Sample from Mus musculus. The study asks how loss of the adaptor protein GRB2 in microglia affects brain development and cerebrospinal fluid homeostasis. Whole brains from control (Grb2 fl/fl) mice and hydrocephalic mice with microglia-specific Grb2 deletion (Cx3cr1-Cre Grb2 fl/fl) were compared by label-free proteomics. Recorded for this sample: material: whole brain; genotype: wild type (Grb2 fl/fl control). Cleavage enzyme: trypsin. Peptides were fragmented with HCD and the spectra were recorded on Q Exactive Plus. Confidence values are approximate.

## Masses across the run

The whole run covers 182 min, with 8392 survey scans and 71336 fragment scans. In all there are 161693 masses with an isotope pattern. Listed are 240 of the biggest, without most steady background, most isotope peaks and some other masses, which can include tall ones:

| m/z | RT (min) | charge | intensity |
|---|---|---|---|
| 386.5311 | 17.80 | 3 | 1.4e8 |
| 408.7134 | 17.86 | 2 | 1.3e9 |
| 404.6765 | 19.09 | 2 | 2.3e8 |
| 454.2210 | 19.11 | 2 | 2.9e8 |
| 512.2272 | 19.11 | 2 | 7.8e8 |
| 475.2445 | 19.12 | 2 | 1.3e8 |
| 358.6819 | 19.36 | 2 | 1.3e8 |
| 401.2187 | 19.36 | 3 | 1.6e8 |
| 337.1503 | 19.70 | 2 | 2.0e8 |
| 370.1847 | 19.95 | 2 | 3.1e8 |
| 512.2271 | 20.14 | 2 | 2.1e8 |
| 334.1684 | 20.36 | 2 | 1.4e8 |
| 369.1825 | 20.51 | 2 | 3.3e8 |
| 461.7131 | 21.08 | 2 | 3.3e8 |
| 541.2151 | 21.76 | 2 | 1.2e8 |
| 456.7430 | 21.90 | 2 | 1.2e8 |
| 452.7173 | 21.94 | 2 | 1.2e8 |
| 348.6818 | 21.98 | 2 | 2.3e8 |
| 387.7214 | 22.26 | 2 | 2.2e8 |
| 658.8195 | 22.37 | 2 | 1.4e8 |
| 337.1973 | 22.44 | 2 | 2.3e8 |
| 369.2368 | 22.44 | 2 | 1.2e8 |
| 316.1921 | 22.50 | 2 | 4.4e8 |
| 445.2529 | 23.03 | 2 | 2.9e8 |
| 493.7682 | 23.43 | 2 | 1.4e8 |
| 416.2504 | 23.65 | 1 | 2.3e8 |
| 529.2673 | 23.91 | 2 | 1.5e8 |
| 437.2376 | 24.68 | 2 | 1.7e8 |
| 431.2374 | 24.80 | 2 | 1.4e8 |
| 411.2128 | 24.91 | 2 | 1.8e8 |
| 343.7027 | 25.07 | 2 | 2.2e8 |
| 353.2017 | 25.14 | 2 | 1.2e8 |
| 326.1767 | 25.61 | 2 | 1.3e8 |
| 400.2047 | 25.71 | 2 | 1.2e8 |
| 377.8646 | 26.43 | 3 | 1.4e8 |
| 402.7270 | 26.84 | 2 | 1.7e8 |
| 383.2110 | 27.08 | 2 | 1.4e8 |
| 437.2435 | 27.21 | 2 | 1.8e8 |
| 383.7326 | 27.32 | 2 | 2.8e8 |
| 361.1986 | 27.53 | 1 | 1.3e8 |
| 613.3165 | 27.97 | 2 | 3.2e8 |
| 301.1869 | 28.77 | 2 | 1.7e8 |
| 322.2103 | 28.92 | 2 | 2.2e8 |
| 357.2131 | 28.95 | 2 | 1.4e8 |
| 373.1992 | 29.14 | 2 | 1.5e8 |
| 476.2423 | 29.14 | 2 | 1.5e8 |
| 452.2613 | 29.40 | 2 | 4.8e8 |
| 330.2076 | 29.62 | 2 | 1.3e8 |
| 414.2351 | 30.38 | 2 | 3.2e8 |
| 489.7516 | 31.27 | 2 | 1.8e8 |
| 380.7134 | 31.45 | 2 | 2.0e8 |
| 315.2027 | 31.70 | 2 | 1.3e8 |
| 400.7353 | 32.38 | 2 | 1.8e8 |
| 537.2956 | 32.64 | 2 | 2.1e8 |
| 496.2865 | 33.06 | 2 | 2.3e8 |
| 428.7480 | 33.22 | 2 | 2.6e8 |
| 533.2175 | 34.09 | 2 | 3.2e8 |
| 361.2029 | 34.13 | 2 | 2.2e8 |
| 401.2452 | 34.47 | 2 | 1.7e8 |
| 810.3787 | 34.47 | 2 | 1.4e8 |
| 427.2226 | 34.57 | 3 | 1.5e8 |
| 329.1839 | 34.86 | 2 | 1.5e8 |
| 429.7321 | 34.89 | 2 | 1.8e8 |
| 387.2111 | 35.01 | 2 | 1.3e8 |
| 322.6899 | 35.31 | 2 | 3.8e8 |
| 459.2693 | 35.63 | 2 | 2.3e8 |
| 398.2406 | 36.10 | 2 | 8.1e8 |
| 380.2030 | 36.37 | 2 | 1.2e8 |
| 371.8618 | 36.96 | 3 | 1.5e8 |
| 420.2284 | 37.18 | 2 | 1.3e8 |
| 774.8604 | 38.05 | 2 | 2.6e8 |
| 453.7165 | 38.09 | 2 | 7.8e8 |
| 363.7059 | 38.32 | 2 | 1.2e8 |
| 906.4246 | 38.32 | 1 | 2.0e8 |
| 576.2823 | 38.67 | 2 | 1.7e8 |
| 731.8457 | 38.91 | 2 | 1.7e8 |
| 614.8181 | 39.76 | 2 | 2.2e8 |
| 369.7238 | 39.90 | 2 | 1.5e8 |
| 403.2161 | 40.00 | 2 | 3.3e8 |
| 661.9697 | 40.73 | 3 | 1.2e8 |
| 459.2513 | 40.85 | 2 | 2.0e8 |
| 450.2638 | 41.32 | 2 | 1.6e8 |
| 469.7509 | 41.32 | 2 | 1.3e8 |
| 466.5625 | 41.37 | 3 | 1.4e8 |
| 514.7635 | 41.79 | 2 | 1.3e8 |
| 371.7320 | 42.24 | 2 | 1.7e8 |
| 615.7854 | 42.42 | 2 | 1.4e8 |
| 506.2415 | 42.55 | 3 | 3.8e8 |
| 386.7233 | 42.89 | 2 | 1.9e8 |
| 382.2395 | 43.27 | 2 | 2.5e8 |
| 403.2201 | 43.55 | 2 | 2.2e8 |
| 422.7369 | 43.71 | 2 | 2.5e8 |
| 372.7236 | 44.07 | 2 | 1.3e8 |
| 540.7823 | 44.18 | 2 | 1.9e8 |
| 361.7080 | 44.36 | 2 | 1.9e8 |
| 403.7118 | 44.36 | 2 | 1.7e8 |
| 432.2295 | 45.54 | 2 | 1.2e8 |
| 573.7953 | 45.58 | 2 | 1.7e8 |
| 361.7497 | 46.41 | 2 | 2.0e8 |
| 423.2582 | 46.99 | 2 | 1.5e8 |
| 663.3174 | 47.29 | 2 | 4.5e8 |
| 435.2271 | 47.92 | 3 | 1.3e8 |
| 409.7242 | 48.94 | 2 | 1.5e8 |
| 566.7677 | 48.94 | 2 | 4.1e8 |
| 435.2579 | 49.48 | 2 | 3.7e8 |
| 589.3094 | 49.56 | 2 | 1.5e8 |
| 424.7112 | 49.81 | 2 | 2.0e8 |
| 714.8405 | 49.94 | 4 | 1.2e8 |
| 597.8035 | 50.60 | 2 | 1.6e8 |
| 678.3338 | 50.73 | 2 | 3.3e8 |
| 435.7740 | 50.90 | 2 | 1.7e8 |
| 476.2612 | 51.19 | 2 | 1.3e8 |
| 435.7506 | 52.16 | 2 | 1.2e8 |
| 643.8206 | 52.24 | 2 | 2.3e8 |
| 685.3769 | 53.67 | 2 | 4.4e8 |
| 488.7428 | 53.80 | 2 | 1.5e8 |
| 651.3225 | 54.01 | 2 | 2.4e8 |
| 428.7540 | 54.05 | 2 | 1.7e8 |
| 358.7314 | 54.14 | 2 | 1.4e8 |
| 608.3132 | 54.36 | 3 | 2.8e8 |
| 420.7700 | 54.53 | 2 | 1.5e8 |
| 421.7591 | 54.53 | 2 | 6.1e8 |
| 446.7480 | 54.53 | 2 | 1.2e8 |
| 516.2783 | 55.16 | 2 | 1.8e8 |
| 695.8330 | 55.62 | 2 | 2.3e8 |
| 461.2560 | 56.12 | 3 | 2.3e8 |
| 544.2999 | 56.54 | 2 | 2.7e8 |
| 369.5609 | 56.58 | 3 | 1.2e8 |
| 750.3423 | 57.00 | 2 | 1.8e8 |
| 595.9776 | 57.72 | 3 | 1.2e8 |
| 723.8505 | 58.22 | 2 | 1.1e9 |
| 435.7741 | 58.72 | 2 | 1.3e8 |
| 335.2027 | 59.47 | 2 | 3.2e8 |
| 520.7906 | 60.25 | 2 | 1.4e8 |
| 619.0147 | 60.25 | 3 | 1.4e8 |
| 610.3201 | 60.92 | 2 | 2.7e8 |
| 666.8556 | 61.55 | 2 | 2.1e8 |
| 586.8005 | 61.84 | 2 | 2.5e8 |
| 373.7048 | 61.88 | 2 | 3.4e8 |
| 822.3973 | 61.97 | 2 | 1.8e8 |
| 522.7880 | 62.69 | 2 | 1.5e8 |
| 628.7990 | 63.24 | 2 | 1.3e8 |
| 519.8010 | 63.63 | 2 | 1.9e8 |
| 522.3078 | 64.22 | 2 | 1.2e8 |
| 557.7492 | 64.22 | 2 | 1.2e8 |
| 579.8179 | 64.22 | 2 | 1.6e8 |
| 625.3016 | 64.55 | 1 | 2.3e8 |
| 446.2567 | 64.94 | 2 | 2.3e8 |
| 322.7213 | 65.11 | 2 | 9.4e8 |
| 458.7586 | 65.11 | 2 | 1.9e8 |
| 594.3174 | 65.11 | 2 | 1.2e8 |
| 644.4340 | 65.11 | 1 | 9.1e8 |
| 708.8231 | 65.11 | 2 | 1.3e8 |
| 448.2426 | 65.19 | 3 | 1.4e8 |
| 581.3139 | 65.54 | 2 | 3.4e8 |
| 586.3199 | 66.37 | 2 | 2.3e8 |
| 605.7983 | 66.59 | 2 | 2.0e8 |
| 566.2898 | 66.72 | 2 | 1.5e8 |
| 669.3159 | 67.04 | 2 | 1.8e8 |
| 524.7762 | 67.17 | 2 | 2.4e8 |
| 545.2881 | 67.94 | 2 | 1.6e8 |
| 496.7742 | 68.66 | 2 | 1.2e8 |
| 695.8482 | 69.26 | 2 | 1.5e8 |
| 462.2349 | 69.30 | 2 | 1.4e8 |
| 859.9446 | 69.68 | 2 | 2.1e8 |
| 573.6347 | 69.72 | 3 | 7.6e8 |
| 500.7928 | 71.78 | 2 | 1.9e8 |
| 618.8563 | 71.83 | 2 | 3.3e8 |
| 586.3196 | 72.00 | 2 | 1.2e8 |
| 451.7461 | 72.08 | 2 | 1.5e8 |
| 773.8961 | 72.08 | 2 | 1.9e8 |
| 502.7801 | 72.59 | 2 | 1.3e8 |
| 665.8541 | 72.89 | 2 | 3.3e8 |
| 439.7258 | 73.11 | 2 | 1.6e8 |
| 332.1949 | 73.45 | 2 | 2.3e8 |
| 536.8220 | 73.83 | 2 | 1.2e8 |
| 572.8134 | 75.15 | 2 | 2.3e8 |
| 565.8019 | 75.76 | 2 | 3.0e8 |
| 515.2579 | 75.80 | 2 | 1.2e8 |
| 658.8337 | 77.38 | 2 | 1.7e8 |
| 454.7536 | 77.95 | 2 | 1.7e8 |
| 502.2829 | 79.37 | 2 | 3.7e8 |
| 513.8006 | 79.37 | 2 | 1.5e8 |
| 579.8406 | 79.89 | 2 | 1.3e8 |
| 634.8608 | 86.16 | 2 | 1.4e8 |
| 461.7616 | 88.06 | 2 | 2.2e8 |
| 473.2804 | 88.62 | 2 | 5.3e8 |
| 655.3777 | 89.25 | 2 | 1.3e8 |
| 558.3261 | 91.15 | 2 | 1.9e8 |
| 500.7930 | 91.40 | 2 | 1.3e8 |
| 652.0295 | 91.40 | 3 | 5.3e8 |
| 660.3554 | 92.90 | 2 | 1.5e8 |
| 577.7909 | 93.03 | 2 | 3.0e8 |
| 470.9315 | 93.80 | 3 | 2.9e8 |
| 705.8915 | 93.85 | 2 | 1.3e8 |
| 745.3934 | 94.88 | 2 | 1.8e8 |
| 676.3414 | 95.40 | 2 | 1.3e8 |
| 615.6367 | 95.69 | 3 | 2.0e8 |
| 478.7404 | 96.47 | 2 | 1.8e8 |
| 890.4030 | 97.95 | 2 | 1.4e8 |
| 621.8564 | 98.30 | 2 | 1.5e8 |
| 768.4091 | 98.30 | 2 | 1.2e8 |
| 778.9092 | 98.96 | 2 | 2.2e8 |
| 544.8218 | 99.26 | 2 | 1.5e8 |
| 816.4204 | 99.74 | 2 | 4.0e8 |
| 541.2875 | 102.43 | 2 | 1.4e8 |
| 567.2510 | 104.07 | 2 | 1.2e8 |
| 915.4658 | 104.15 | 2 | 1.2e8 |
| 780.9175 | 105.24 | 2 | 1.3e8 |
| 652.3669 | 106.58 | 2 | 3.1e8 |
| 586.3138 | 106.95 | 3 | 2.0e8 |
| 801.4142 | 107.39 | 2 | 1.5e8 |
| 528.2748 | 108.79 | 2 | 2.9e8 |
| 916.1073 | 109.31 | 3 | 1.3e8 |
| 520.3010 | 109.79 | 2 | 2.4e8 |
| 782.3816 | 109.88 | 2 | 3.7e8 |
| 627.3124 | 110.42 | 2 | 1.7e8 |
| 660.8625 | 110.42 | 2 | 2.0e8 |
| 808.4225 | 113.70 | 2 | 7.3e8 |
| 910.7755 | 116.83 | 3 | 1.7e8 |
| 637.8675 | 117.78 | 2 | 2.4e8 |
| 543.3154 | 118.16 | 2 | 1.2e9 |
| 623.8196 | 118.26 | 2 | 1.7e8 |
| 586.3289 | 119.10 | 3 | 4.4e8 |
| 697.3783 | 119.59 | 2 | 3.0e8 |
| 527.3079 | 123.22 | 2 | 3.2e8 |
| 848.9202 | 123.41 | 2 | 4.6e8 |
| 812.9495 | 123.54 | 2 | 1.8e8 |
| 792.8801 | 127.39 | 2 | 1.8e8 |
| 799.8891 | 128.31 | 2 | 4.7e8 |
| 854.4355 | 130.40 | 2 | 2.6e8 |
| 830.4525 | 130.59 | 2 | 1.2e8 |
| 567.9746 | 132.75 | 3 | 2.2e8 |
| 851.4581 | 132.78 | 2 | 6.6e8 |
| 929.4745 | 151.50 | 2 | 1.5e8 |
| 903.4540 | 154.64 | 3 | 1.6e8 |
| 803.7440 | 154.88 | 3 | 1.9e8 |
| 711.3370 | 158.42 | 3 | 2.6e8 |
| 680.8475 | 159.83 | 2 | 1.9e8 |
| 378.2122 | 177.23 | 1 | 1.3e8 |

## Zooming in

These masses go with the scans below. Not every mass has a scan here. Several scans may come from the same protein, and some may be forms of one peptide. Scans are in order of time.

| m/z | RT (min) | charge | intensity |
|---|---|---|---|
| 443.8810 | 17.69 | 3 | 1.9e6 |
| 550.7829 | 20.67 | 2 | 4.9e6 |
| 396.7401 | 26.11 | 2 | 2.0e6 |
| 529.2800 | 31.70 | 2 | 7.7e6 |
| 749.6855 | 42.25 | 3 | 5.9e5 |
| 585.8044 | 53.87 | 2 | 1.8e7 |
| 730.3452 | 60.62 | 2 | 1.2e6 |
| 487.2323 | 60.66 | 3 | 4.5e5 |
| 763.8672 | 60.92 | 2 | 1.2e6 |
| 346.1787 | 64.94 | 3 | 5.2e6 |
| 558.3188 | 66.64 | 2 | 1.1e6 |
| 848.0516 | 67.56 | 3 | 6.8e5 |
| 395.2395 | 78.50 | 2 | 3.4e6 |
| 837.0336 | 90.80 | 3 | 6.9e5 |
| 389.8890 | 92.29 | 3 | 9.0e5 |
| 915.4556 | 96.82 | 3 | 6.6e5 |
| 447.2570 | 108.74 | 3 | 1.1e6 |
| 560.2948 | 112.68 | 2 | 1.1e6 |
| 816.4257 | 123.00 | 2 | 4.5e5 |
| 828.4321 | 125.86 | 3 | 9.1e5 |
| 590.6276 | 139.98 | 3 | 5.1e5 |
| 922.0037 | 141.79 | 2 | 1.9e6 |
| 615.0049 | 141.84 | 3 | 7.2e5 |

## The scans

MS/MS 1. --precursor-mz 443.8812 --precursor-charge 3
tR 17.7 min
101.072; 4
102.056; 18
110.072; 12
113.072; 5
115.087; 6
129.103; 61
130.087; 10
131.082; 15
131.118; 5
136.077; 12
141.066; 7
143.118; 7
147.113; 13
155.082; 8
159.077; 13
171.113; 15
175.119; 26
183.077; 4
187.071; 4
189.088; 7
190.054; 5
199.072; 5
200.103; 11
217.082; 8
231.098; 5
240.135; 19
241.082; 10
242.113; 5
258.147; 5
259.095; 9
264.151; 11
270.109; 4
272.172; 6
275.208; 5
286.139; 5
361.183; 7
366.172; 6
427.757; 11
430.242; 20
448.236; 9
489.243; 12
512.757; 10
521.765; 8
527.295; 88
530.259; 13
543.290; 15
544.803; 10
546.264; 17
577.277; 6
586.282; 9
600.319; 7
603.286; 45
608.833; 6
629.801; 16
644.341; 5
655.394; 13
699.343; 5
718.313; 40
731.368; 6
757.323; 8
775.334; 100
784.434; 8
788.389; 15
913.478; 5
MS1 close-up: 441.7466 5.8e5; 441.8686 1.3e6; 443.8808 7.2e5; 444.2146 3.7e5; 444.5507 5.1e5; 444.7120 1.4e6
Top hit: ASEEEEKPPASR
Probability correct: 0.99
Could also be: -
Protein: NAC-alpha domain-containing protein 1 (Nacad, Q5SWP3)
Explained peaks: imm(E) at 102.056 | a2 at 131.082 | b2-H2O at 141.066 | b2 at 159.077 | y1 at 175.119 | y5(2+) at 264.151 | b3-H2O at 270.109 | y4 at 430.242 | y8-H2O(2+) at 448.236 | y9-H2O(2+) at 512.757 | y9(2+) at 521.765 | y5 at 527.295 | y10-H2O(2+) at 577.277 | y10(2+) at 586.282 | y11(2+) at 629.801 | y6 at 655.394 | y7 at 784.434 | y8 at 913.478

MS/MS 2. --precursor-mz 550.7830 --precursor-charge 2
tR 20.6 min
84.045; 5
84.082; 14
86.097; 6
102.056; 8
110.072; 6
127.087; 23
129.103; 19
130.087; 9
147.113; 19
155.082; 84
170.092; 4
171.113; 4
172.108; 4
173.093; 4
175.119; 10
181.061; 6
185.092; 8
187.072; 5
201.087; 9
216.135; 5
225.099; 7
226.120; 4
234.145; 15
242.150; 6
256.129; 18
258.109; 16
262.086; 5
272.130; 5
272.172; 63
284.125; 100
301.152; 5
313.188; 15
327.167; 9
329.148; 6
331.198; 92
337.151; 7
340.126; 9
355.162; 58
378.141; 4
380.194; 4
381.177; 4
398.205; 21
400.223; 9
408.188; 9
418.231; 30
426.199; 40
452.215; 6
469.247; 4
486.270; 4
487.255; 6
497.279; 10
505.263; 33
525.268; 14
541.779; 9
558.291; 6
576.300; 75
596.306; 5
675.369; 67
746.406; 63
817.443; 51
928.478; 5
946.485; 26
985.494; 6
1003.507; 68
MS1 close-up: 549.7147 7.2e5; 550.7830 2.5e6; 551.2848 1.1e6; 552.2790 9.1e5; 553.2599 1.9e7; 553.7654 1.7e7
Top hit: PGEAAVASSPSK
Probability correct: 0.99
Could also be: -
Protein: Myristoylated alanine-rich C-kinase substrate (Marcks, P26645)
Explained peaks: imm(E-H2O) at 84.045 | imm(K-NH3) at 84.082 | imm(E) at 102.056 | a2 at 127.087 | y1-H2O at 129.103 | y1-NH3 at 130.087 | y1 at 147.113 | b2 at 155.082 | int(AV) at 171.113 | int(EA-CO) at 173.093 | int(SP) at 185.092 | int(GE) at 187.072 | int(EA) at 201.087 | y2-H2O at 216.135 | y2 at 234.145 | int(AAV) at 242.150 | a3 at 256.129 | int(GEA) at 258.109 | b3 at 284.125 | y3-H2O at 313.188 | a4 at 327.167 | int(GEAA) at 329.148 | y3 at 331.198 | b4-H2O at 337.151 | b4 at 355.162 | a5 at 398.205 | y4-H2O at 400.223 | b5-H2O at 408.188 | y4 at 418.231 | b5 at 426.199 | y5-H2O at 487.255 | y5 at 505.263 | b6 at 525.268 | prec-H2O(2+) at 541.779 | y6-H2O at 558.291 | y6 at 576.300 | b7 at 596.306 | y7 at 675.369 | y8 at 746.406 | y9 at 817.443 | y10-H2O at 928.478 | y10 at 946.485 | y11-H2O at 985.494 | y11 at 1003.507

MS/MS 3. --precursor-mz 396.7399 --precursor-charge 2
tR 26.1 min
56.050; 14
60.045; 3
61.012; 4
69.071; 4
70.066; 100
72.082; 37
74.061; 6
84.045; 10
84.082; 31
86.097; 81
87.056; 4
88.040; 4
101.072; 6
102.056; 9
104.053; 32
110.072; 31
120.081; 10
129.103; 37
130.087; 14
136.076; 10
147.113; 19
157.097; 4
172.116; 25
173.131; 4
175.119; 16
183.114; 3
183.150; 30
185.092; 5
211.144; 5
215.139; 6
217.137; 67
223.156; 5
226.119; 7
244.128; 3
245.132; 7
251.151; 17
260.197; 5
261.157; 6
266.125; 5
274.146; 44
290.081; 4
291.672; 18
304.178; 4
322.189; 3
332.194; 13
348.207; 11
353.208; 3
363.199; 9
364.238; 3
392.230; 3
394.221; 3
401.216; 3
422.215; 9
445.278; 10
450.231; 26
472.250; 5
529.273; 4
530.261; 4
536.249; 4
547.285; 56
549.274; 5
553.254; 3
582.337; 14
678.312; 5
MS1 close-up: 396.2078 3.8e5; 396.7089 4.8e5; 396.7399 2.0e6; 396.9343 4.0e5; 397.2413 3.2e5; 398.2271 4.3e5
Top hit: PLHLANK
Probability correct: 0.60
Could also be: -
Protein: Protein disulfide-isomerase A3 (Pdia3, P27773), if the peptide is right
Explained peaks: imm(P) at 70.066 | imm(K-NH3) at 84.082 | imm(L/I) at 86.097 | imm(N) at 87.056 | imm(H) at 110.072 | y1-H2O at 129.103 | y1-NH3 at 130.087 | y1 at 147.113 | a2 at 183.150 | b2 at 211.144 | y2-NH3 at 244.128 | y2 at 261.157 | y5(2+) at 291.672 | int(HLA) at 322.189 | y3 at 332.194 | b3 at 348.207 | int(LHL) at 364.238 | y4 at 445.278 | y5 at 582.337

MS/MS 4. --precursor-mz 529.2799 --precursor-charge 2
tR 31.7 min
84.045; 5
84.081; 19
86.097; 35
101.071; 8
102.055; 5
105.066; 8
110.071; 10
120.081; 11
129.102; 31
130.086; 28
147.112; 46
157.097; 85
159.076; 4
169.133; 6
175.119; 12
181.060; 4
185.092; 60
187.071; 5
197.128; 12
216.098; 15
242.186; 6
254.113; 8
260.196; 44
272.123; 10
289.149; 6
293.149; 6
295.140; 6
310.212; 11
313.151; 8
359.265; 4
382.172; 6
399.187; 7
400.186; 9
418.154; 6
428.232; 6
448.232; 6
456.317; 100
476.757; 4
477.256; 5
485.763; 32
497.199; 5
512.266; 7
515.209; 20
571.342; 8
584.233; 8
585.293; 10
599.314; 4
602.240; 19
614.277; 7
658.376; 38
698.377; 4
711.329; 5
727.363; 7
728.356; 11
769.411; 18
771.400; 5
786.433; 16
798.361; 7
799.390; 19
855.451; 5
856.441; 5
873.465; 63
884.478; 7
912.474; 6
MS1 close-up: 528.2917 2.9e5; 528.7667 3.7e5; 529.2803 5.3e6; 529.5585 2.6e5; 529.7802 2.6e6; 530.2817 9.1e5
Top hit: SPSQSDPVLK
Probability correct: 0.99
Could also be: -
Protein: Glyoxalase domain-containing protein 4 (Glod4, Q9CPV4)
Explained peaks: imm(Q-NH3) at 84.045 | imm(K-NH3) at 84.081 | imm(L/I) at 86.097 | imm(Q) at 101.071 | y1-H2O at 129.102 | y1-NH3 at 130.086 | y1 at 147.112 | a2 at 157.097 | int(PV-CO) at 169.133 | b2 at 185.092 | int(PV) at 197.128 | int(SQ) at 216.098 | y2-H2O at 242.186 | b3-H2O at 254.113 | y2 at 260.196 | b3 at 272.123 | int(PSQ-H2O) at 295.140 | int(PVL) at 310.212 | int(PSQ) at 313.151 | y3 at 359.265 | b4-H2O at 382.172 | int(SDPV) at 399.187 | b4 at 400.186 | int(SQSD) at 418.154 | y8-H2O(2+) at 428.232 | y4 at 456.317 | y9-H2O(2+) at 476.757 | y9-H2O(2+) iso1 at 477.256 | y9(2+) at 485.763 | int(PSQSD) at 515.209 | y5 at 571.342 | b6-H2O at 584.233 | b6 at 602.240 | y6 at 658.376 | y7-NH3 at 769.411 | y7 at 786.433 | b8 at 798.361 | y8-H2O at 855.451 | y8-NH3 at 856.441 | y8 at 873.465

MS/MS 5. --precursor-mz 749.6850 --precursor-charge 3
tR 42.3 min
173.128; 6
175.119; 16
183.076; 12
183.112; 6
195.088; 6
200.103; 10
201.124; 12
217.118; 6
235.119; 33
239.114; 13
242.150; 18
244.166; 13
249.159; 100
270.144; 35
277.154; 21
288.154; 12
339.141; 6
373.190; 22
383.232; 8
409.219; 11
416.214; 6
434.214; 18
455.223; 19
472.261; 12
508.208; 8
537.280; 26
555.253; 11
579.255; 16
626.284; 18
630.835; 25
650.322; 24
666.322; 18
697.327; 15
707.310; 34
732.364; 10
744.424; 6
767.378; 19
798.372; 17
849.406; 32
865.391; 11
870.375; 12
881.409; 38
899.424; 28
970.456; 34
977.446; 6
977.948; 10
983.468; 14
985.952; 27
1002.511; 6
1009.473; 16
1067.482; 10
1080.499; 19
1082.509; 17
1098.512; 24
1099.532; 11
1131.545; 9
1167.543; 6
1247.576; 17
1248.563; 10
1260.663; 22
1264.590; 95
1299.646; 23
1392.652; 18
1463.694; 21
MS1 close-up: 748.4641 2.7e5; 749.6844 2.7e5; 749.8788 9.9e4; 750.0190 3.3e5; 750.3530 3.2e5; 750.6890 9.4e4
Top hit: LYSGEPHAQPSAQNTEQAYR
Probability correct: 0.99
Could also be: -
Protein: NAC-alpha domain-containing protein 1 (Nacad, Q5SWP3)
Explained peaks: y1 at 175.119 | int(AQ) at 200.103 | int(PH) at 235.119 | a2 at 249.159 | b2 at 277.154 | y3 at 409.219 | int(PHAQ) at 434.214 | y4 at 537.280 | y5 at 666.322 | y6 at 767.378 | y15(2+) at 849.406 | y7 at 881.409 | y18-NH3(2+) at 977.446 | y18-NH3(2+) iso1 at 977.948 | b9 at 983.468 | y18(2+) at 985.952 | y8 at 1009.473 | y19(2+) at 1067.482 | b10 at 1080.499 | b11 at 1167.543 | y11-NH3 at 1247.576 | y11 at 1264.590 | y12 at 1392.652 | y13 at 1463.694

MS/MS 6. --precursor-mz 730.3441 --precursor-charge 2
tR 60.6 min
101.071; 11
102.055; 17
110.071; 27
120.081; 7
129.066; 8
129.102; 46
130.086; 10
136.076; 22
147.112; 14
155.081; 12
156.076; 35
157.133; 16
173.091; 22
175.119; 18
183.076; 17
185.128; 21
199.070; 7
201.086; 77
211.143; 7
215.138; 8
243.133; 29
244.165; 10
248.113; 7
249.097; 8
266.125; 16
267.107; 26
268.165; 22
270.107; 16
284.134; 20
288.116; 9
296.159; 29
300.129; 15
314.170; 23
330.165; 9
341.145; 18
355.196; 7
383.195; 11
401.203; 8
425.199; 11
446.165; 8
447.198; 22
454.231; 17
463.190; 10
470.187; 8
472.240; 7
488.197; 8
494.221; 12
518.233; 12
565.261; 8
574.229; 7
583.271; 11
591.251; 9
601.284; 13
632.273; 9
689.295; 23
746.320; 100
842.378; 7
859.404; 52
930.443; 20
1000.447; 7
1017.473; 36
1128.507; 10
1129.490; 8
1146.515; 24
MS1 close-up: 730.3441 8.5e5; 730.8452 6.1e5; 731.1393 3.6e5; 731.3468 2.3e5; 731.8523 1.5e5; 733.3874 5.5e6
Top hit: EAIESAIGGNAYQH
Probability correct: 0.99
Could also be: -
Protein: Dynein light chain Tctex-type 1 (Dynlt1, P51807)
Explained peaks: imm(Q) at 101.071 | a1 at 102.055 | imm(H) at 110.071 | imm(Y) at 136.076 | y1 at 156.076 | int(AI-CO) at 157.133 | a2 at 173.091 | b2-H2O at 183.076 | int(AI) at 185.128 | b2 at 201.086 | int(IE-CO) at 215.138 | int(IE) at 243.133 | y2-H2O at 266.125 | y2-NH3 at 267.107 | y2 at 284.134 | b3-H2O at 296.159 | int(GGNA) at 300.129 | b3 at 314.170 | int(IES) at 330.165 | int(AIES) at 401.203 | b4-H2O at 425.199 | y3 at 447.198 | y4 at 518.233 | b6-H2O at 583.271 | b6 at 601.284 | y5 at 632.273 | y6 at 689.295 | y7 at 746.320 | y8-NH3 at 842.378 | y8 at 859.404 | y9 at 930.443 | y10-NH3 at 1000.447 | y10 at 1017.473 | y11-H2O at 1128.507 | y11-NH3 at 1129.490 | y11 at 1146.515

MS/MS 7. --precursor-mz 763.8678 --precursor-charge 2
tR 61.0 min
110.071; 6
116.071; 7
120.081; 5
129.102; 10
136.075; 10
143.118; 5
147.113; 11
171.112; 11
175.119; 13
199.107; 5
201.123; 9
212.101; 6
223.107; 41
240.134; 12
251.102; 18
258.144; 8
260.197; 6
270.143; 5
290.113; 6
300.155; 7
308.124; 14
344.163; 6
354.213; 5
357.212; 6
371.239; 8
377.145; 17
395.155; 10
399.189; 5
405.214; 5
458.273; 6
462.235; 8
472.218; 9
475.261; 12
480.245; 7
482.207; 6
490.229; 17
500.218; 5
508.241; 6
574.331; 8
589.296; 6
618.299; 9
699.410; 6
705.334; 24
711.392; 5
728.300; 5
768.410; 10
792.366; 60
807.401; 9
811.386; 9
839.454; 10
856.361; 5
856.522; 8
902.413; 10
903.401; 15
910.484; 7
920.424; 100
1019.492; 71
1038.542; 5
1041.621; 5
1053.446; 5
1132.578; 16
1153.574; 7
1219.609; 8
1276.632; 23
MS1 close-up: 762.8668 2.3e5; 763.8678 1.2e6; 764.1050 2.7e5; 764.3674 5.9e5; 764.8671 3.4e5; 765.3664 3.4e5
Top hit: SYGSLVQSSC(cam)SPVR
Probability correct: 0.99
Could also be: -
Protein: LysM and putative peptidoglycan-binding domain-containing protein 1 (Lysmd1, Q9D0E3)
Explained peaks: imm(Y) at 136.075 | y1 at 175.119 | int(SL) at 201.123 | a2 at 223.107 | int(GSL-H2O) at 240.134 | b2 at 251.102 | int(GSL) at 258.144 | b3-H2O at 290.113 | b3 at 308.124 | y3-NH3 at 354.213 | int(GSLV) at 357.212 | y3 at 371.239 | b4-H2O at 377.145 | b4 at 395.155 | y4 at 458.273 | a5 at 480.245 | b5-H2O at 490.229 | b5 at 508.241 | b6-H2O at 589.296 | y5 at 618.299 | y6 at 705.334 | y7 at 792.366 | y8-H2O at 902.413 | y8-NH3 at 903.401 | y8 at 920.424 | y9 at 1019.492 | y10 at 1132.578 | y11 at 1219.609 | y12 at 1276.632

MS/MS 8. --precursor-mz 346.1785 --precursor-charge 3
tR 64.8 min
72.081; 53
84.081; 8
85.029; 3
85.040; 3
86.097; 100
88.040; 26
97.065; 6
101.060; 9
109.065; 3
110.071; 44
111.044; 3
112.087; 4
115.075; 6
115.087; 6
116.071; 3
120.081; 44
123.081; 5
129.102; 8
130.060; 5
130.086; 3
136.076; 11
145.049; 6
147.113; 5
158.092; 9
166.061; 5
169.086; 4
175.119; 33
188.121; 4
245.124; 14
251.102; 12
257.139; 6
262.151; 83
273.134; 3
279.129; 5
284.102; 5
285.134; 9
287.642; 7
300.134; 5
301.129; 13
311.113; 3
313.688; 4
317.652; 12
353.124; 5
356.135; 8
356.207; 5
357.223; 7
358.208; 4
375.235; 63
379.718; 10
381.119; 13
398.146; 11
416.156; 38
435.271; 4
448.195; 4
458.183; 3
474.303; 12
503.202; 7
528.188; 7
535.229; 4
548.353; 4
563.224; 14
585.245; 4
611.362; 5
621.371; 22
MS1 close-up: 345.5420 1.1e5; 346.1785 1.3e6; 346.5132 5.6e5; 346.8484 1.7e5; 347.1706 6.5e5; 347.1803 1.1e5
Top hit: DYHFVISR
Probability correct: 0.99
Could also be: -
Protein: Disks large homolog 2 (Dlg2, Q91XM9)
Explained peaks: imm(V) at 72.081 | imm(L/I) at 86.097 | a1 at 88.040 | imm(H) at 110.071 | imm(R-NH3) at 112.087 | imm(F) at 120.081 | imm(Y) at 136.076 | y1-NH3 at 158.092 | y1 at 175.119 | y3(2+) at 188.121 | y2-NH3 at 245.124 | a2 at 251.102 | int(HF-CO) at 257.139 | y2 at 262.151 | int(YH-CO) at 273.134 | int(HF) at 285.134 | int(YH) at 301.129 | y3-H2O at 357.223 | y3-NH3 at 358.208 | y3 at 375.235 | y6(2+) at 379.718 | b3-H2O at 398.146 | b3 at 416.156 | int(YHF) at 448.195 | y4 at 474.303 | a4 at 535.229 | b4 at 563.224 | y5 at 621.371

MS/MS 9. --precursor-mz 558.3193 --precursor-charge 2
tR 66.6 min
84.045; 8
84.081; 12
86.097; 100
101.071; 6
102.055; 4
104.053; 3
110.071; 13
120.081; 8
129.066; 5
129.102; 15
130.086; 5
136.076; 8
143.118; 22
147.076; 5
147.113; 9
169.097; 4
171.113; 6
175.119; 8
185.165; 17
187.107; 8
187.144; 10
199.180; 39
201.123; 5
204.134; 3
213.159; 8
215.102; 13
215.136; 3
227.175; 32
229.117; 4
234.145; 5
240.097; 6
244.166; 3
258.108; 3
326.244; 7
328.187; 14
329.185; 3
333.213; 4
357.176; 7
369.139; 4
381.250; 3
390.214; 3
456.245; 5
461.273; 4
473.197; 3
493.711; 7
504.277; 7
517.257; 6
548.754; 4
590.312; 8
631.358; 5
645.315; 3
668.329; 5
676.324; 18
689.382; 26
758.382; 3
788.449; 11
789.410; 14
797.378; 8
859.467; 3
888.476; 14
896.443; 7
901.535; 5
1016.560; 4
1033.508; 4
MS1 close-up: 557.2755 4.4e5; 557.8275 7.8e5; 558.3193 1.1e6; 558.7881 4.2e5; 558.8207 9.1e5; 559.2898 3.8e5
Top hit: VDLVVEQVSK
Probability correct: 0.99
Could also be: -
Protein: NAC-alpha domain-containing protein 1 (Nacad, Q5SWP3)
Explained peaks: imm(E-H2O) at 84.045 | imm(K-NH3) at 84.081 | imm(L/I) at 86.097 | imm(Q) at 101.071 | imm(E) at 102.055 | y1-H2O at 129.102 | y1-NH3 at 130.086 | y1 at 147.113 | a2 at 187.107 | b2 at 215.102 | y2 at 234.145 | b3 at 328.187 | y3 at 333.213 | int(VEQ) at 357.176 | int(VVEQ) at 456.245 | y4 at 461.273 | y5 at 590.312 | y6 at 689.382 | y7 at 788.449 | y8 at 901.535 | y9 at 1016.560

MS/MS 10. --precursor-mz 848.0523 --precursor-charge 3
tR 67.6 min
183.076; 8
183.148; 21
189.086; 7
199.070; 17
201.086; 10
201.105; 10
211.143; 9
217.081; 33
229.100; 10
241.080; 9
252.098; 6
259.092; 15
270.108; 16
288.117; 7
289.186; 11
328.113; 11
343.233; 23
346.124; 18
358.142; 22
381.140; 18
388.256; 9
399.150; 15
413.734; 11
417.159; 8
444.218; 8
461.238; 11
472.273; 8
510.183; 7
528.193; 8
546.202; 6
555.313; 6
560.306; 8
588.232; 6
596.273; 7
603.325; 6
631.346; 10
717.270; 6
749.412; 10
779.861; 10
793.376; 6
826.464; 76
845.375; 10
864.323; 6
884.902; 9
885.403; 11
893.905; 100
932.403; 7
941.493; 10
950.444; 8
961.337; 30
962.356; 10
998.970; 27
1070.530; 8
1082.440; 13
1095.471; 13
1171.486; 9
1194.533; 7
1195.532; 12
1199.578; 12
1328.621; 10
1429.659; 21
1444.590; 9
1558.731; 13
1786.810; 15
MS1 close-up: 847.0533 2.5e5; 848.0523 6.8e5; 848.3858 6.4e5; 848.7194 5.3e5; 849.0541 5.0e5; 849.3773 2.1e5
Top hit: EASEEPLPMETEEEDPKEEPVK
Probability correct: 0.99
Could also be: -
Protein: Transcription elongation regulator 1 (Tcerg1, Q8CGF7)
Explained peaks: b2-H2O at 183.076 | int(PL-CO) at 183.148 | int(SE-CO) at 189.086 | int(SE-H2O) at 199.070 | b2 at 201.086 | int(PM-CO) at 201.105 | int(PL) at 211.143 | int(SE) at 217.081 | int(PM) at 229.100 | int(EE-H2O) at 241.080 | int(EE) at 259.092 | b3-H2O at 270.108 | b3 at 288.117 | int(SEE-H2O) at 328.113 | y3 at 343.233 | int(SEE) at 346.124 | int(PME) at 358.142 | b4-H2O at 399.150 | y7(2+) at 413.734 | b4 at 417.159 | y4 at 472.273 | b5-H2O at 528.193 | b5 at 546.202 | int(PMETE) at 588.232 | int(PMETEE) at 717.270 | y13(2+) at 779.861 | y7 at 826.464 | y14(2+) at 845.375 | y15-H2O(2+) at 884.902 | y15-NH3(2+) at 885.403 | y15(2+) at 893.905 | y8 at 941.493 | y16(2+) at 950.444 | y17(2+) at 998.970 | y9 at 1070.530 | b10-H2O at 1095.471 | y10 at 1199.578 | y11 at 1328.621 | y12 at 1429.659 | y15 at 1786.810

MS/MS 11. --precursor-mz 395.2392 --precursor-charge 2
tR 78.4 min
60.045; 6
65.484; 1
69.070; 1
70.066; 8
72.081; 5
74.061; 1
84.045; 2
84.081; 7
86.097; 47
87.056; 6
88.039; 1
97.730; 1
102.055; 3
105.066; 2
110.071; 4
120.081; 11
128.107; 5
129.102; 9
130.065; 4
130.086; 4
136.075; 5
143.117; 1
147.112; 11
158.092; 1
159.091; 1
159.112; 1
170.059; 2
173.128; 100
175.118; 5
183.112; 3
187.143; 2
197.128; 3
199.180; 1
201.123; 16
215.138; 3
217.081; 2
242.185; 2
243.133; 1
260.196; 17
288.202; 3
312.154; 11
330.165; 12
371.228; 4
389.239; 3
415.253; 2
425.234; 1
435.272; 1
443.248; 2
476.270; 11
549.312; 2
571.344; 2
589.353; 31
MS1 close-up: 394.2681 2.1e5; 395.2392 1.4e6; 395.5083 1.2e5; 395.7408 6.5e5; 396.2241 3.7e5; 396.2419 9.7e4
Top hit: SILSELK
Probability correct: 0.65
Could also be: SLLSELK 0.35
Protein: Xaa-Pro aminopeptidase 1 (Xpnpep1, Q6P1B1) (or a close relative)
Explained peaks, assuming the first: a1 at 60.045 | imm(E-H2O) at 84.045 | imm(K-NH3) at 84.081 | imm(L/I) at 86.097 | imm(E) at 102.055 | y1-H2O at 129.102 | y1-NH3 at 130.086 | y1 at 147.112 | a2 at 173.128 | b2-H2O at 183.112 | b2 at 201.123 | int(EL-CO) at 215.138 | int(SE) at 217.081 | y2-H2O at 242.185 | int(EL) at 243.133 | y2 at 260.196 | int(LSE-H2O) at 312.154 | int(LSE) at 330.165 | y3-H2O at 371.228 | y3 at 389.239 | int(ILSE) at 443.248 | y4 at 476.270 | y5-H2O at 571.344 | y5 at 589.353

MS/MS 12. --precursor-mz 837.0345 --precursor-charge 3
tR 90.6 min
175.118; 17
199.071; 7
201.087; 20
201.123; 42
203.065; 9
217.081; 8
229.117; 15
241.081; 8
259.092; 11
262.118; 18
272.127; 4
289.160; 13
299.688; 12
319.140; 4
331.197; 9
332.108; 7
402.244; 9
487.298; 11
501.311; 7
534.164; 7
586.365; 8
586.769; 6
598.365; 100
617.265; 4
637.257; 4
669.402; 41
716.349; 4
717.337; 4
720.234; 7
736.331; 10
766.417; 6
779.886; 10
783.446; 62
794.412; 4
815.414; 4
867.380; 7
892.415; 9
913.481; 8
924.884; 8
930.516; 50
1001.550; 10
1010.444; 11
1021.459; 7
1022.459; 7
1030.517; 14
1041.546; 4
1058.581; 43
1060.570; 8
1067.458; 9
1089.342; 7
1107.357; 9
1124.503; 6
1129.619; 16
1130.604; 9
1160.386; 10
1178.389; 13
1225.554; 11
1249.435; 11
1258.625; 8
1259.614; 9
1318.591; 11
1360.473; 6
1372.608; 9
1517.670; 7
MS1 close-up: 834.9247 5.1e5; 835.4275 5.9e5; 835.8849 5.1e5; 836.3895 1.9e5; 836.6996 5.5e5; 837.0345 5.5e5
Top hit: DLFN(deam)GLDSEEENDGEEEVRPSK
Probability correct: 0.90
Could also be: -
Protein: LysM and putative peptidoglycan-binding domain-containing protein 1 (Lysmd1, Q9D0E3)
Explained peaks: a2 at 201.123 | b2 at 229.117 | y3 at 331.197 | y4 at 487.298 | y5 at 586.365 | y15(2+) at 867.380 | y16(2+) at 924.884 | y9 at 1030.517 | y19(2+) at 1067.458 | y13 at 1517.670

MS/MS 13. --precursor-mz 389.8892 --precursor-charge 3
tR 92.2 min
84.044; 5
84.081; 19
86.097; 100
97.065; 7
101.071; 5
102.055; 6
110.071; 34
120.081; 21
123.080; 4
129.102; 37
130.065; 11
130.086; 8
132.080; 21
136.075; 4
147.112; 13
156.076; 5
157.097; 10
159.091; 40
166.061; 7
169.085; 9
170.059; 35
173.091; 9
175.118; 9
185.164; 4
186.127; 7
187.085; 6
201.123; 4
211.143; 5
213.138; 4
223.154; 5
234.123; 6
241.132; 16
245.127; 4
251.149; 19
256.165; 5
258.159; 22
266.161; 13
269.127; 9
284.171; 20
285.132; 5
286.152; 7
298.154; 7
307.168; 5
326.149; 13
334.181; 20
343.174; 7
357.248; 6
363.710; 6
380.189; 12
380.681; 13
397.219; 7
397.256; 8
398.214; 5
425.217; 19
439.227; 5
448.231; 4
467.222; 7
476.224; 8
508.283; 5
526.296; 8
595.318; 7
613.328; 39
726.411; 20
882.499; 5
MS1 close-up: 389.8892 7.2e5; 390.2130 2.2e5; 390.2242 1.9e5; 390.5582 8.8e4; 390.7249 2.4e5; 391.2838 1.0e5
Top hit: WVGVLSELHK
Probability correct: 0.99
Could also be: -
Protein: Serine/threonine-protein kinase MRCK alpha (Cdc42bpa, Q3UU96)
Explained peaks: imm(E-H2O) at 84.044 | imm(K-NH3) at 84.081 | imm(L/I) at 86.097 | imm(E) at 102.055 | imm(H) at 110.071 | y1-H2O at 129.102 | y1-NH3 at 130.086 | y1 at 147.112 | int(VG) at 157.097 | imm(W) at 159.091 | int(LS) at 201.123 | int(LH-CO) at 223.154 | int(LH) at 251.149 | int(VGV) at 256.165 | a2 at 258.159 | y2-H2O at 266.161 | y2 at 284.171 | b2 at 286.152 | y5(2+) at 307.168 | b3 at 343.174 | y6(2+) at 363.710 | int(ELH) at 380.189 | y3 at 397.256 | int(SELH) at 467.222 | y4-H2O at 508.283 | y4 at 526.296 | y5-H2O at 595.318 | y5 at 613.328 | y6 at 726.411 | y8 at 882.499

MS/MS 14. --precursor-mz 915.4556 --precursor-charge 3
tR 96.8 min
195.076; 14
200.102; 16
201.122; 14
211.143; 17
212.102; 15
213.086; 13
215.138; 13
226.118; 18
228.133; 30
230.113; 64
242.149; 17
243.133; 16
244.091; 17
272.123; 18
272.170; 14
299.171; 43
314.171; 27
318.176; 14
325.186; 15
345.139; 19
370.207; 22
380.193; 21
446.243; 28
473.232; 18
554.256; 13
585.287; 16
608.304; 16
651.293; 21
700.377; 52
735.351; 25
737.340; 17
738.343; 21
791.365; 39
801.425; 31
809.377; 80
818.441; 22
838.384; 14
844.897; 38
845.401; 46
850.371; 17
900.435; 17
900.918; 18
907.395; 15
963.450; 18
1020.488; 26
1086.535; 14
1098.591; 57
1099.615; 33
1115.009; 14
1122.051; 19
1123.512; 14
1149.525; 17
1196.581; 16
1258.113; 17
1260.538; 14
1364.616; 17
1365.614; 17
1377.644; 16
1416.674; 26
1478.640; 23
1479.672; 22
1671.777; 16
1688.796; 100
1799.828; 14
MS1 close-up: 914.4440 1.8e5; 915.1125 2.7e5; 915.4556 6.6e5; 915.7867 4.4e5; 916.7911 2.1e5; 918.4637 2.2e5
Top hit: TPPDQQAAPGPQVEETPTVTPWVGNK
Probability correct: 0.90
Could also be: -
Protein: NAC-alpha domain-containing protein 1 (Nacad, Q5SWP3)
Explained peaks: int(APG) at 226.118 | y3 at 318.176 | int(PQV) at 325.186 | int(PGPQ) at 380.193 | int(PGPQVE) at 608.304 | y6 at 700.377 | b7 at 738.343 | b8-H2O at 791.365 | y7 at 801.425 | b8 at 809.377 | b10 at 963.450 | y10 at 1098.591 | b14 at 1416.674
Probable second peptide in the scan: TQDGVALEIQPLNSQEGLDSEDKEK, charge 3, m/z 915.11; its peaks: b2 at 230.113 | b3 at 345.139 | y6 at 735.351 | y9 at 1020.488 | y10 at 1149.525 | y12 at 1364.616 | y15 at 1688.796

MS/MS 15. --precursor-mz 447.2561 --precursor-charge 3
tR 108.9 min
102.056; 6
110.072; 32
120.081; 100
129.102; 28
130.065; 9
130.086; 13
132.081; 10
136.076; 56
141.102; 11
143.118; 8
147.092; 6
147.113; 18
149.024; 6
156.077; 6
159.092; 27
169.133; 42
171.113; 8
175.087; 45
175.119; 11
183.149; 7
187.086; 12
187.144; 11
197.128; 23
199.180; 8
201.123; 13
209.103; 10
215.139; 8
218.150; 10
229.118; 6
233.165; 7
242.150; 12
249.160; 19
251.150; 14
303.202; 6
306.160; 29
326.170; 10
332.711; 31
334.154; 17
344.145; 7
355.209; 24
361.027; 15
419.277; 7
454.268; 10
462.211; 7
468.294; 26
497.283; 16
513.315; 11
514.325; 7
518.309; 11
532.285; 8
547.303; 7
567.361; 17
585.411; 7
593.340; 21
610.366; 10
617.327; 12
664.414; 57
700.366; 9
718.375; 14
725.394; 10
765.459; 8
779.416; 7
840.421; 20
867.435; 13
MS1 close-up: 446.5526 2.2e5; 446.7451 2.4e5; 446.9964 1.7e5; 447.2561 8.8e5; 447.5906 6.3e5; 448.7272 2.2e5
Top hit: FWAGLTPVLHAK
Probability correct: 0.99
Could also be: -
Protein: F-box/LRR-repeat protein 16 (Fbxl16, A2RT62)
Explained peaks: imm(H) at 110.072 | imm(F) at 120.081 | y1-H2O at 129.102 | y1-NH3 at 130.086 | int(GL-CO) at 143.118 | y1 at 147.113 | imm(W) at 159.092 | int(PV-CO) at 169.133 | int(GL) at 171.113 | int(LT-CO) at 187.144 | int(PV) at 197.128 | y2-NH3 at 201.123 | int(HA) at 209.103 | int(LT) at 215.139 | y2 at 218.150 | int(AGL) at 242.150 | int(LH) at 251.150 | a2 at 306.160 | y6(2+) at 332.711 | b2 at 334.154 | y3 at 355.209 | b4 at 462.211 | y4 at 468.294 | int(PVLHA) at 518.309 | y5 at 567.361 | y6 at 664.414 | y7 at 765.459
Probable second peptide in the scan: KPIDYTILDDIGHGVK, charge 4, m/z 446.75; its peaks: y3 at 303.202 | b4 at 454.268 | y5 at 497.283 | y6 at 610.366 | b5 at 617.327 | b6 at 718.375 | y7 at 725.394 | y8 at 840.421

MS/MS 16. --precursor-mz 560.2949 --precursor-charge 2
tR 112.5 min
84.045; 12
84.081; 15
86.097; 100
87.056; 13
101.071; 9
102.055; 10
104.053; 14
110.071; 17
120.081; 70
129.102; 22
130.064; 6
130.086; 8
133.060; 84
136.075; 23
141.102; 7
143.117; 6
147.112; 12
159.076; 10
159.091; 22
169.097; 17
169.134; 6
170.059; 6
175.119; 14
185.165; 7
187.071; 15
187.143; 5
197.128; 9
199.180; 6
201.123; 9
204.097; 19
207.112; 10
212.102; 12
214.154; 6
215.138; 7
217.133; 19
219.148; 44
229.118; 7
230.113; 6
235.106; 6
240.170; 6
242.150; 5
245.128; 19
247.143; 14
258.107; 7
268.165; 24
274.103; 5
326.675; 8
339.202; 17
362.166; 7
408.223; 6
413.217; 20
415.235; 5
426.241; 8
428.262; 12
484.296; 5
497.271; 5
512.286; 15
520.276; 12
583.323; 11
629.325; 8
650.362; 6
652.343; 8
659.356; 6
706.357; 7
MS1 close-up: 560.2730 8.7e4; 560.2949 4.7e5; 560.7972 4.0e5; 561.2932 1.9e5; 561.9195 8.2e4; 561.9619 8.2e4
Top hit: FVPFPAVASAN
Probability correct: 0.99
Could also be: -
Protein: Sideroflexin-5 (Sfxn5, Q925N0)
Explained peaks: imm(N) at 87.056 | imm(F) at 120.081 | y1 at 133.060 | y2-NH3 at 187.071 | y2 at 204.097 | int(ASA-H2O) at 212.102 | a2 at 219.148 | int(ASA) at 230.113 | int(AVA) at 242.150 | b2 at 247.143 | int(PAV) at 268.165 | y3-NH3 at 274.103 | int(PAVA) at 339.202 | y4 at 362.166 | int(PFPA) at 413.217 | int(FPAV) at 415.235 | int(PAVASA) at 497.271 | int(PFPAV) at 512.286 | int(PFPAVA) at 583.323 | y7 at 629.325 | b6 at 659.356

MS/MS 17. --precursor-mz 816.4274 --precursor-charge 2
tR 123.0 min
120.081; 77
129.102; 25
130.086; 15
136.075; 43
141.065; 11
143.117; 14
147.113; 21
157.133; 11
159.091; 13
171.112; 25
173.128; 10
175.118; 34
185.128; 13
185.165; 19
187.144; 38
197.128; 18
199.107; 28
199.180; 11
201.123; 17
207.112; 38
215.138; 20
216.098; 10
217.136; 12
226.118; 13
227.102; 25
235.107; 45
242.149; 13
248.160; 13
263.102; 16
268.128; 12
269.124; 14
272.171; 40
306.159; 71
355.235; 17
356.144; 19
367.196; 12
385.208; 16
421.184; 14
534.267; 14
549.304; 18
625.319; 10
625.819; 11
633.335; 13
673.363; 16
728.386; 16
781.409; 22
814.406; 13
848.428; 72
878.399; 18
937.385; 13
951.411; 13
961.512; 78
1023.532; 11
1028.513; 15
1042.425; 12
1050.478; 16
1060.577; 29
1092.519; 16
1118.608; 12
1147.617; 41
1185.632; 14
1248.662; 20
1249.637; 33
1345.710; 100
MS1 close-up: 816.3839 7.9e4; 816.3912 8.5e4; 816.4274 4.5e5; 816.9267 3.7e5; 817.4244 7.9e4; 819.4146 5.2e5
Top hit: ASQPTSVISQVIDMR
Probability correct: 0.99
Could also be: -
Protein: Serine/threonine-protein kinase MRCK alpha (Cdc42bpa, Q3UU96)
Explained peaks: b2-H2O at 141.065 | y1 at 175.118 | b3-H2O at 269.124 | y2 at 306.159 | int(PTSV) at 385.208 | y3 at 421.184 | y4 at 534.267 | y5 at 633.335 | y12(2+) at 673.363 | y13-H2O(2+) at 728.386 | y7 at 848.428 | y8 at 961.512 | y9 at 1060.577 | y10 at 1147.617 | y11 at 1248.662 | y12 at 1345.710

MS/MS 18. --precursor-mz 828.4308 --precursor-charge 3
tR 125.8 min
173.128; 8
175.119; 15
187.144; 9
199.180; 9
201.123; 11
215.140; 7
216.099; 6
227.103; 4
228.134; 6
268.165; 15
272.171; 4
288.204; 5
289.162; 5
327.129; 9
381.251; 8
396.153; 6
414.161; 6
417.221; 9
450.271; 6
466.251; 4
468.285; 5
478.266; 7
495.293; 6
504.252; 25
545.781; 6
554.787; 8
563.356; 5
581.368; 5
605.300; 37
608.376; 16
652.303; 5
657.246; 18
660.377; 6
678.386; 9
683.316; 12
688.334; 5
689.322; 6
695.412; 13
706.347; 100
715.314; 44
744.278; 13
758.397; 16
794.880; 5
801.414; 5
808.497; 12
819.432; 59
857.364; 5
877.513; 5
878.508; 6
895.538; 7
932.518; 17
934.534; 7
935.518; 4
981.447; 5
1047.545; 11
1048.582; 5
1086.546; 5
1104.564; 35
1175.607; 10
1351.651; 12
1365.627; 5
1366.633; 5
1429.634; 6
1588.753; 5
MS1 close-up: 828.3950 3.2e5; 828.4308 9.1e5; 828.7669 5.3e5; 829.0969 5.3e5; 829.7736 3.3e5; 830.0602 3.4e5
Top hit: VTPGILNLSPDNSAGDLLTTSQNR
Probability correct: 0.99
Could also be: -
Protein: NAC-alpha domain-containing protein 1 (Nacad, Q5SWP3)
Explained peaks: a2 at 173.128 | y1 at 175.119 | int(LT-CO) at 187.144 | b2 at 201.123 | int(LT) at 215.140 | int(SQ) at 216.099 | int(LN) at 228.134 | int(PGI) at 268.165 | y2 at 289.162 | int(PDN) at 327.129 | int(PGIL) at 381.251 | int(SPDN) at 414.161 | y3 at 417.221 | b5-H2O at 450.271 | b5 at 468.285 | int(PGILN) at 495.293 | y4 at 504.252 | b6-H2O at 563.356 | b6 at 581.368 | y5 at 605.300 | int(PGILNL) at 608.376 | b7-NH3 at 678.386 | y6-H2O at 688.334 | y6-NH3 at 689.322 | b7 at 695.412 | y6 at 706.347 | y15(2+) at 794.880 | y7-H2O at 801.414 | b8 at 808.497 | y7 at 819.432 | b9-H2O at 877.513 | b9-NH3 at 878.508 | b9 at 895.538 | y8 at 932.518 | y9 at 1047.545 | y10-H2O at 1086.546 | y10 at 1104.564 | y11 at 1175.607 | y15 at 1588.753

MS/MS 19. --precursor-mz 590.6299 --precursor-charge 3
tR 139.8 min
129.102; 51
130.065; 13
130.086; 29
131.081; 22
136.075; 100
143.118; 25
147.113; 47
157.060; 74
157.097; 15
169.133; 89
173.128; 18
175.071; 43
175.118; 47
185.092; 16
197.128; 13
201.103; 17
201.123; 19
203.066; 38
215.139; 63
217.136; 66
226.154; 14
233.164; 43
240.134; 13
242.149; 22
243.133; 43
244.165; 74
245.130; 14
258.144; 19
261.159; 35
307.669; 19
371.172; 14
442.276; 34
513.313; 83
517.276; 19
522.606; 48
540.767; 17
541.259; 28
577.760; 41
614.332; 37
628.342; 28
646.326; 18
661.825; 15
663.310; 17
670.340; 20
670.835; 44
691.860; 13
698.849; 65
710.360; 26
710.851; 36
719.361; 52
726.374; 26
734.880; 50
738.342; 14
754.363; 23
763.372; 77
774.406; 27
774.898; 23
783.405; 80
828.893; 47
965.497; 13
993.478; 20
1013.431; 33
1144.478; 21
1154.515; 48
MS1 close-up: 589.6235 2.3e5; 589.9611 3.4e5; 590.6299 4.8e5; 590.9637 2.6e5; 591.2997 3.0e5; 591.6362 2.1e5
Top hit: LELFLPEEYPMAAPK and a sodium ion in place of a proton (+21.982 Da), position not fixed by the fragments
Probability correct: 0.90
Could also be: -
Protein: Ubiquitin-conjugating enzyme E2 N (Ube2n, P61089)
Explained peaks: y1-H2O at 129.102 | y1-NH3 at 130.086 | imm(Y) at 136.075 | y1 at 147.113 | a2 at 215.139 | y2-H2O at 226.154 | int(AAP) at 240.134 | b2 at 243.133 | y2 at 244.165 | y6(2+) at 307.669 | int(PMAA) at 371.172 | y5 at 517.276 | y10(2+) at 577.760 | y6 at 614.332 | y14(2+) at 828.893 | a8 at 965.497 | b8 at 993.478 | y10 at 1154.515

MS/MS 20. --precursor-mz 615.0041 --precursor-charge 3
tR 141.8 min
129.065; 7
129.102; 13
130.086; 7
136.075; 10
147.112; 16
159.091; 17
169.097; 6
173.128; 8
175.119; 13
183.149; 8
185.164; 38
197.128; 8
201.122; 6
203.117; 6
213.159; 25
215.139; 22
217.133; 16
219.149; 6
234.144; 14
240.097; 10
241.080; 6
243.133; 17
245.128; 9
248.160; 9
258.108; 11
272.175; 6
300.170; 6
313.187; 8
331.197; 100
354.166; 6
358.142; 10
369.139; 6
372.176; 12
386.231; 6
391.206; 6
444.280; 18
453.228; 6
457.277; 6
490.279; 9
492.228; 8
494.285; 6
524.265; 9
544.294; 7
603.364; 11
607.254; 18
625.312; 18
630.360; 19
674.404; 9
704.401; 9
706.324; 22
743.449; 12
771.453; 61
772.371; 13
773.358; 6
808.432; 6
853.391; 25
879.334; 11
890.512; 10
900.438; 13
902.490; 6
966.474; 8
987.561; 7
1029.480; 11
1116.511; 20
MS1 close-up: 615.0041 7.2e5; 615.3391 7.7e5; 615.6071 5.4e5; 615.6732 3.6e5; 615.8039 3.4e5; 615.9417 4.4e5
Top hit: LVIEEQSGPFIWIPSK
Probability correct: 0.99
Could also be: -
Protein: Disks large homolog 2 (Dlg2, Q91XM9)
Explained peaks: y1-H2O at 129.102 | y1-NH3 at 130.086 | y1 at 147.112 | imm(W) at 159.091 | a2 at 185.164 | b2 at 213.159 | y2 at 234.144 | y3-H2O at 313.187 | y3 at 331.197 | int(IEE-H2O) at 354.166 | int(IEE) at 372.176 | y4 at 444.280 | y8(2+) at 494.285 | int(PFIW) at 544.294 | y5 at 630.360 | y6 at 743.449 | y7 at 890.512 | y8 at 987.561
Probable second peptide in the scan: FMQDPMEIFVDDETK, charge 3, m/z 615.61; its peaks: y2 at 248.160 | y4 at 492.228 | y5 at 607.254 | y6 at 706.324 | y7 at 853.391 | b7 at 879.334 | y8 at 966.474

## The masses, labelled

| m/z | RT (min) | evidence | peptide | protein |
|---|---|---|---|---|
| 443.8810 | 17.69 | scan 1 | ASEEEEKPPASR | Nacad |
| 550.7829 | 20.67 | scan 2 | PGEAAVASSPSK | Marcks |
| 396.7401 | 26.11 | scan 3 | PLHLANK (uncertain) | Pdia3, if the peptide is right |
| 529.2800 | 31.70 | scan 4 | SPSQSDPVLK | Glod4 |
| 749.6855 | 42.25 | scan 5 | LYSGEPHAQPSAQNTEQAYR | Nacad |
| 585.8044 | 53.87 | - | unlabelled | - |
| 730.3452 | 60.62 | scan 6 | EAIESAIGGNAYQH | Dynlt1 |
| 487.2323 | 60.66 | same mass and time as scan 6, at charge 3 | EAIESAIGGNAYQH | Dynlt1 |
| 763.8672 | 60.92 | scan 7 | SYGSLVQSSC(cam)SPVR | Lysmd1 |
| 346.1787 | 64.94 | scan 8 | DYHFVISR | Dlg2 |
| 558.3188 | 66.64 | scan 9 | VDLVVEQVSK | Nacad |
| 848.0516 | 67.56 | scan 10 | EASEEPLPMETEEEDPKEEPVK | Tcerg1 |
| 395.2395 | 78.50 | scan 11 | SILSELK (I or L uncertain) | Xpnpep1 (or a close relative) |
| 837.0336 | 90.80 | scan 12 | DLFN(deam)GLDSEEENDGEEEVRPSK | Lysmd1 |
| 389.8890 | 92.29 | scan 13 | WVGVLSELHK | Cdc42bpa |
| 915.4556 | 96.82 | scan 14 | TPPDQQAAPGPQVEETPTVTPWVGNK | Nacad |
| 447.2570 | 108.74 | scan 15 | FWAGLTPVLHAK | Fbxl16 |
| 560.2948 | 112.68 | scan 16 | FVPFPAVASAN | Sfxn5 |
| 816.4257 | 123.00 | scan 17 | ASQPTSVISQVIDMR | Cdc42bpa |
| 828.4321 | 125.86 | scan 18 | VTPGILNLSPDNSAGDLLTTSQNR | Nacad |
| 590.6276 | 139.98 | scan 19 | LELFLPEEYPMAAPK + a sodium ion in place of a proton (+21.982 Da) (site open) | Ube2n |
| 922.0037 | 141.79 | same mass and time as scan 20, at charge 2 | LVIEEQSGPFIWIPSK | Dlg2 |
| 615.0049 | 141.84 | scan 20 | LVIEEQSGPFIWIPSK | Dlg2 |

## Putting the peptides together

- Scans 1, 5, 9, 14 and 18: 5 peptides of NAC-alpha domain-containing protein 1 (Nacad, Q5SWP3). These scans cover residues 481-500, 547-582, 1117-1140 and 1173-1184 of its 1504 residues.
- Scans 7 and 12: 2 peptides of LysM and putative peptidoglycan-binding domain-containing protein 1 (Lysmd1, Q9D0E3). These scans cover residues 23-36 and 92-113 of its 226 residues.
- Scans 8 and 20: 2 peptides of Disks large homolog 2 (Dlg2, Q91XM9). These scans cover residues 707-714 and 834-849 of its 852 residues.
- Scans 13 and 17: 2 peptides of Serine/threonine-protein kinase MRCK alpha (Cdc42bpa, Q3UU96). These scans cover residues 1110-1124 and 1179-1188 of its 1719 residues.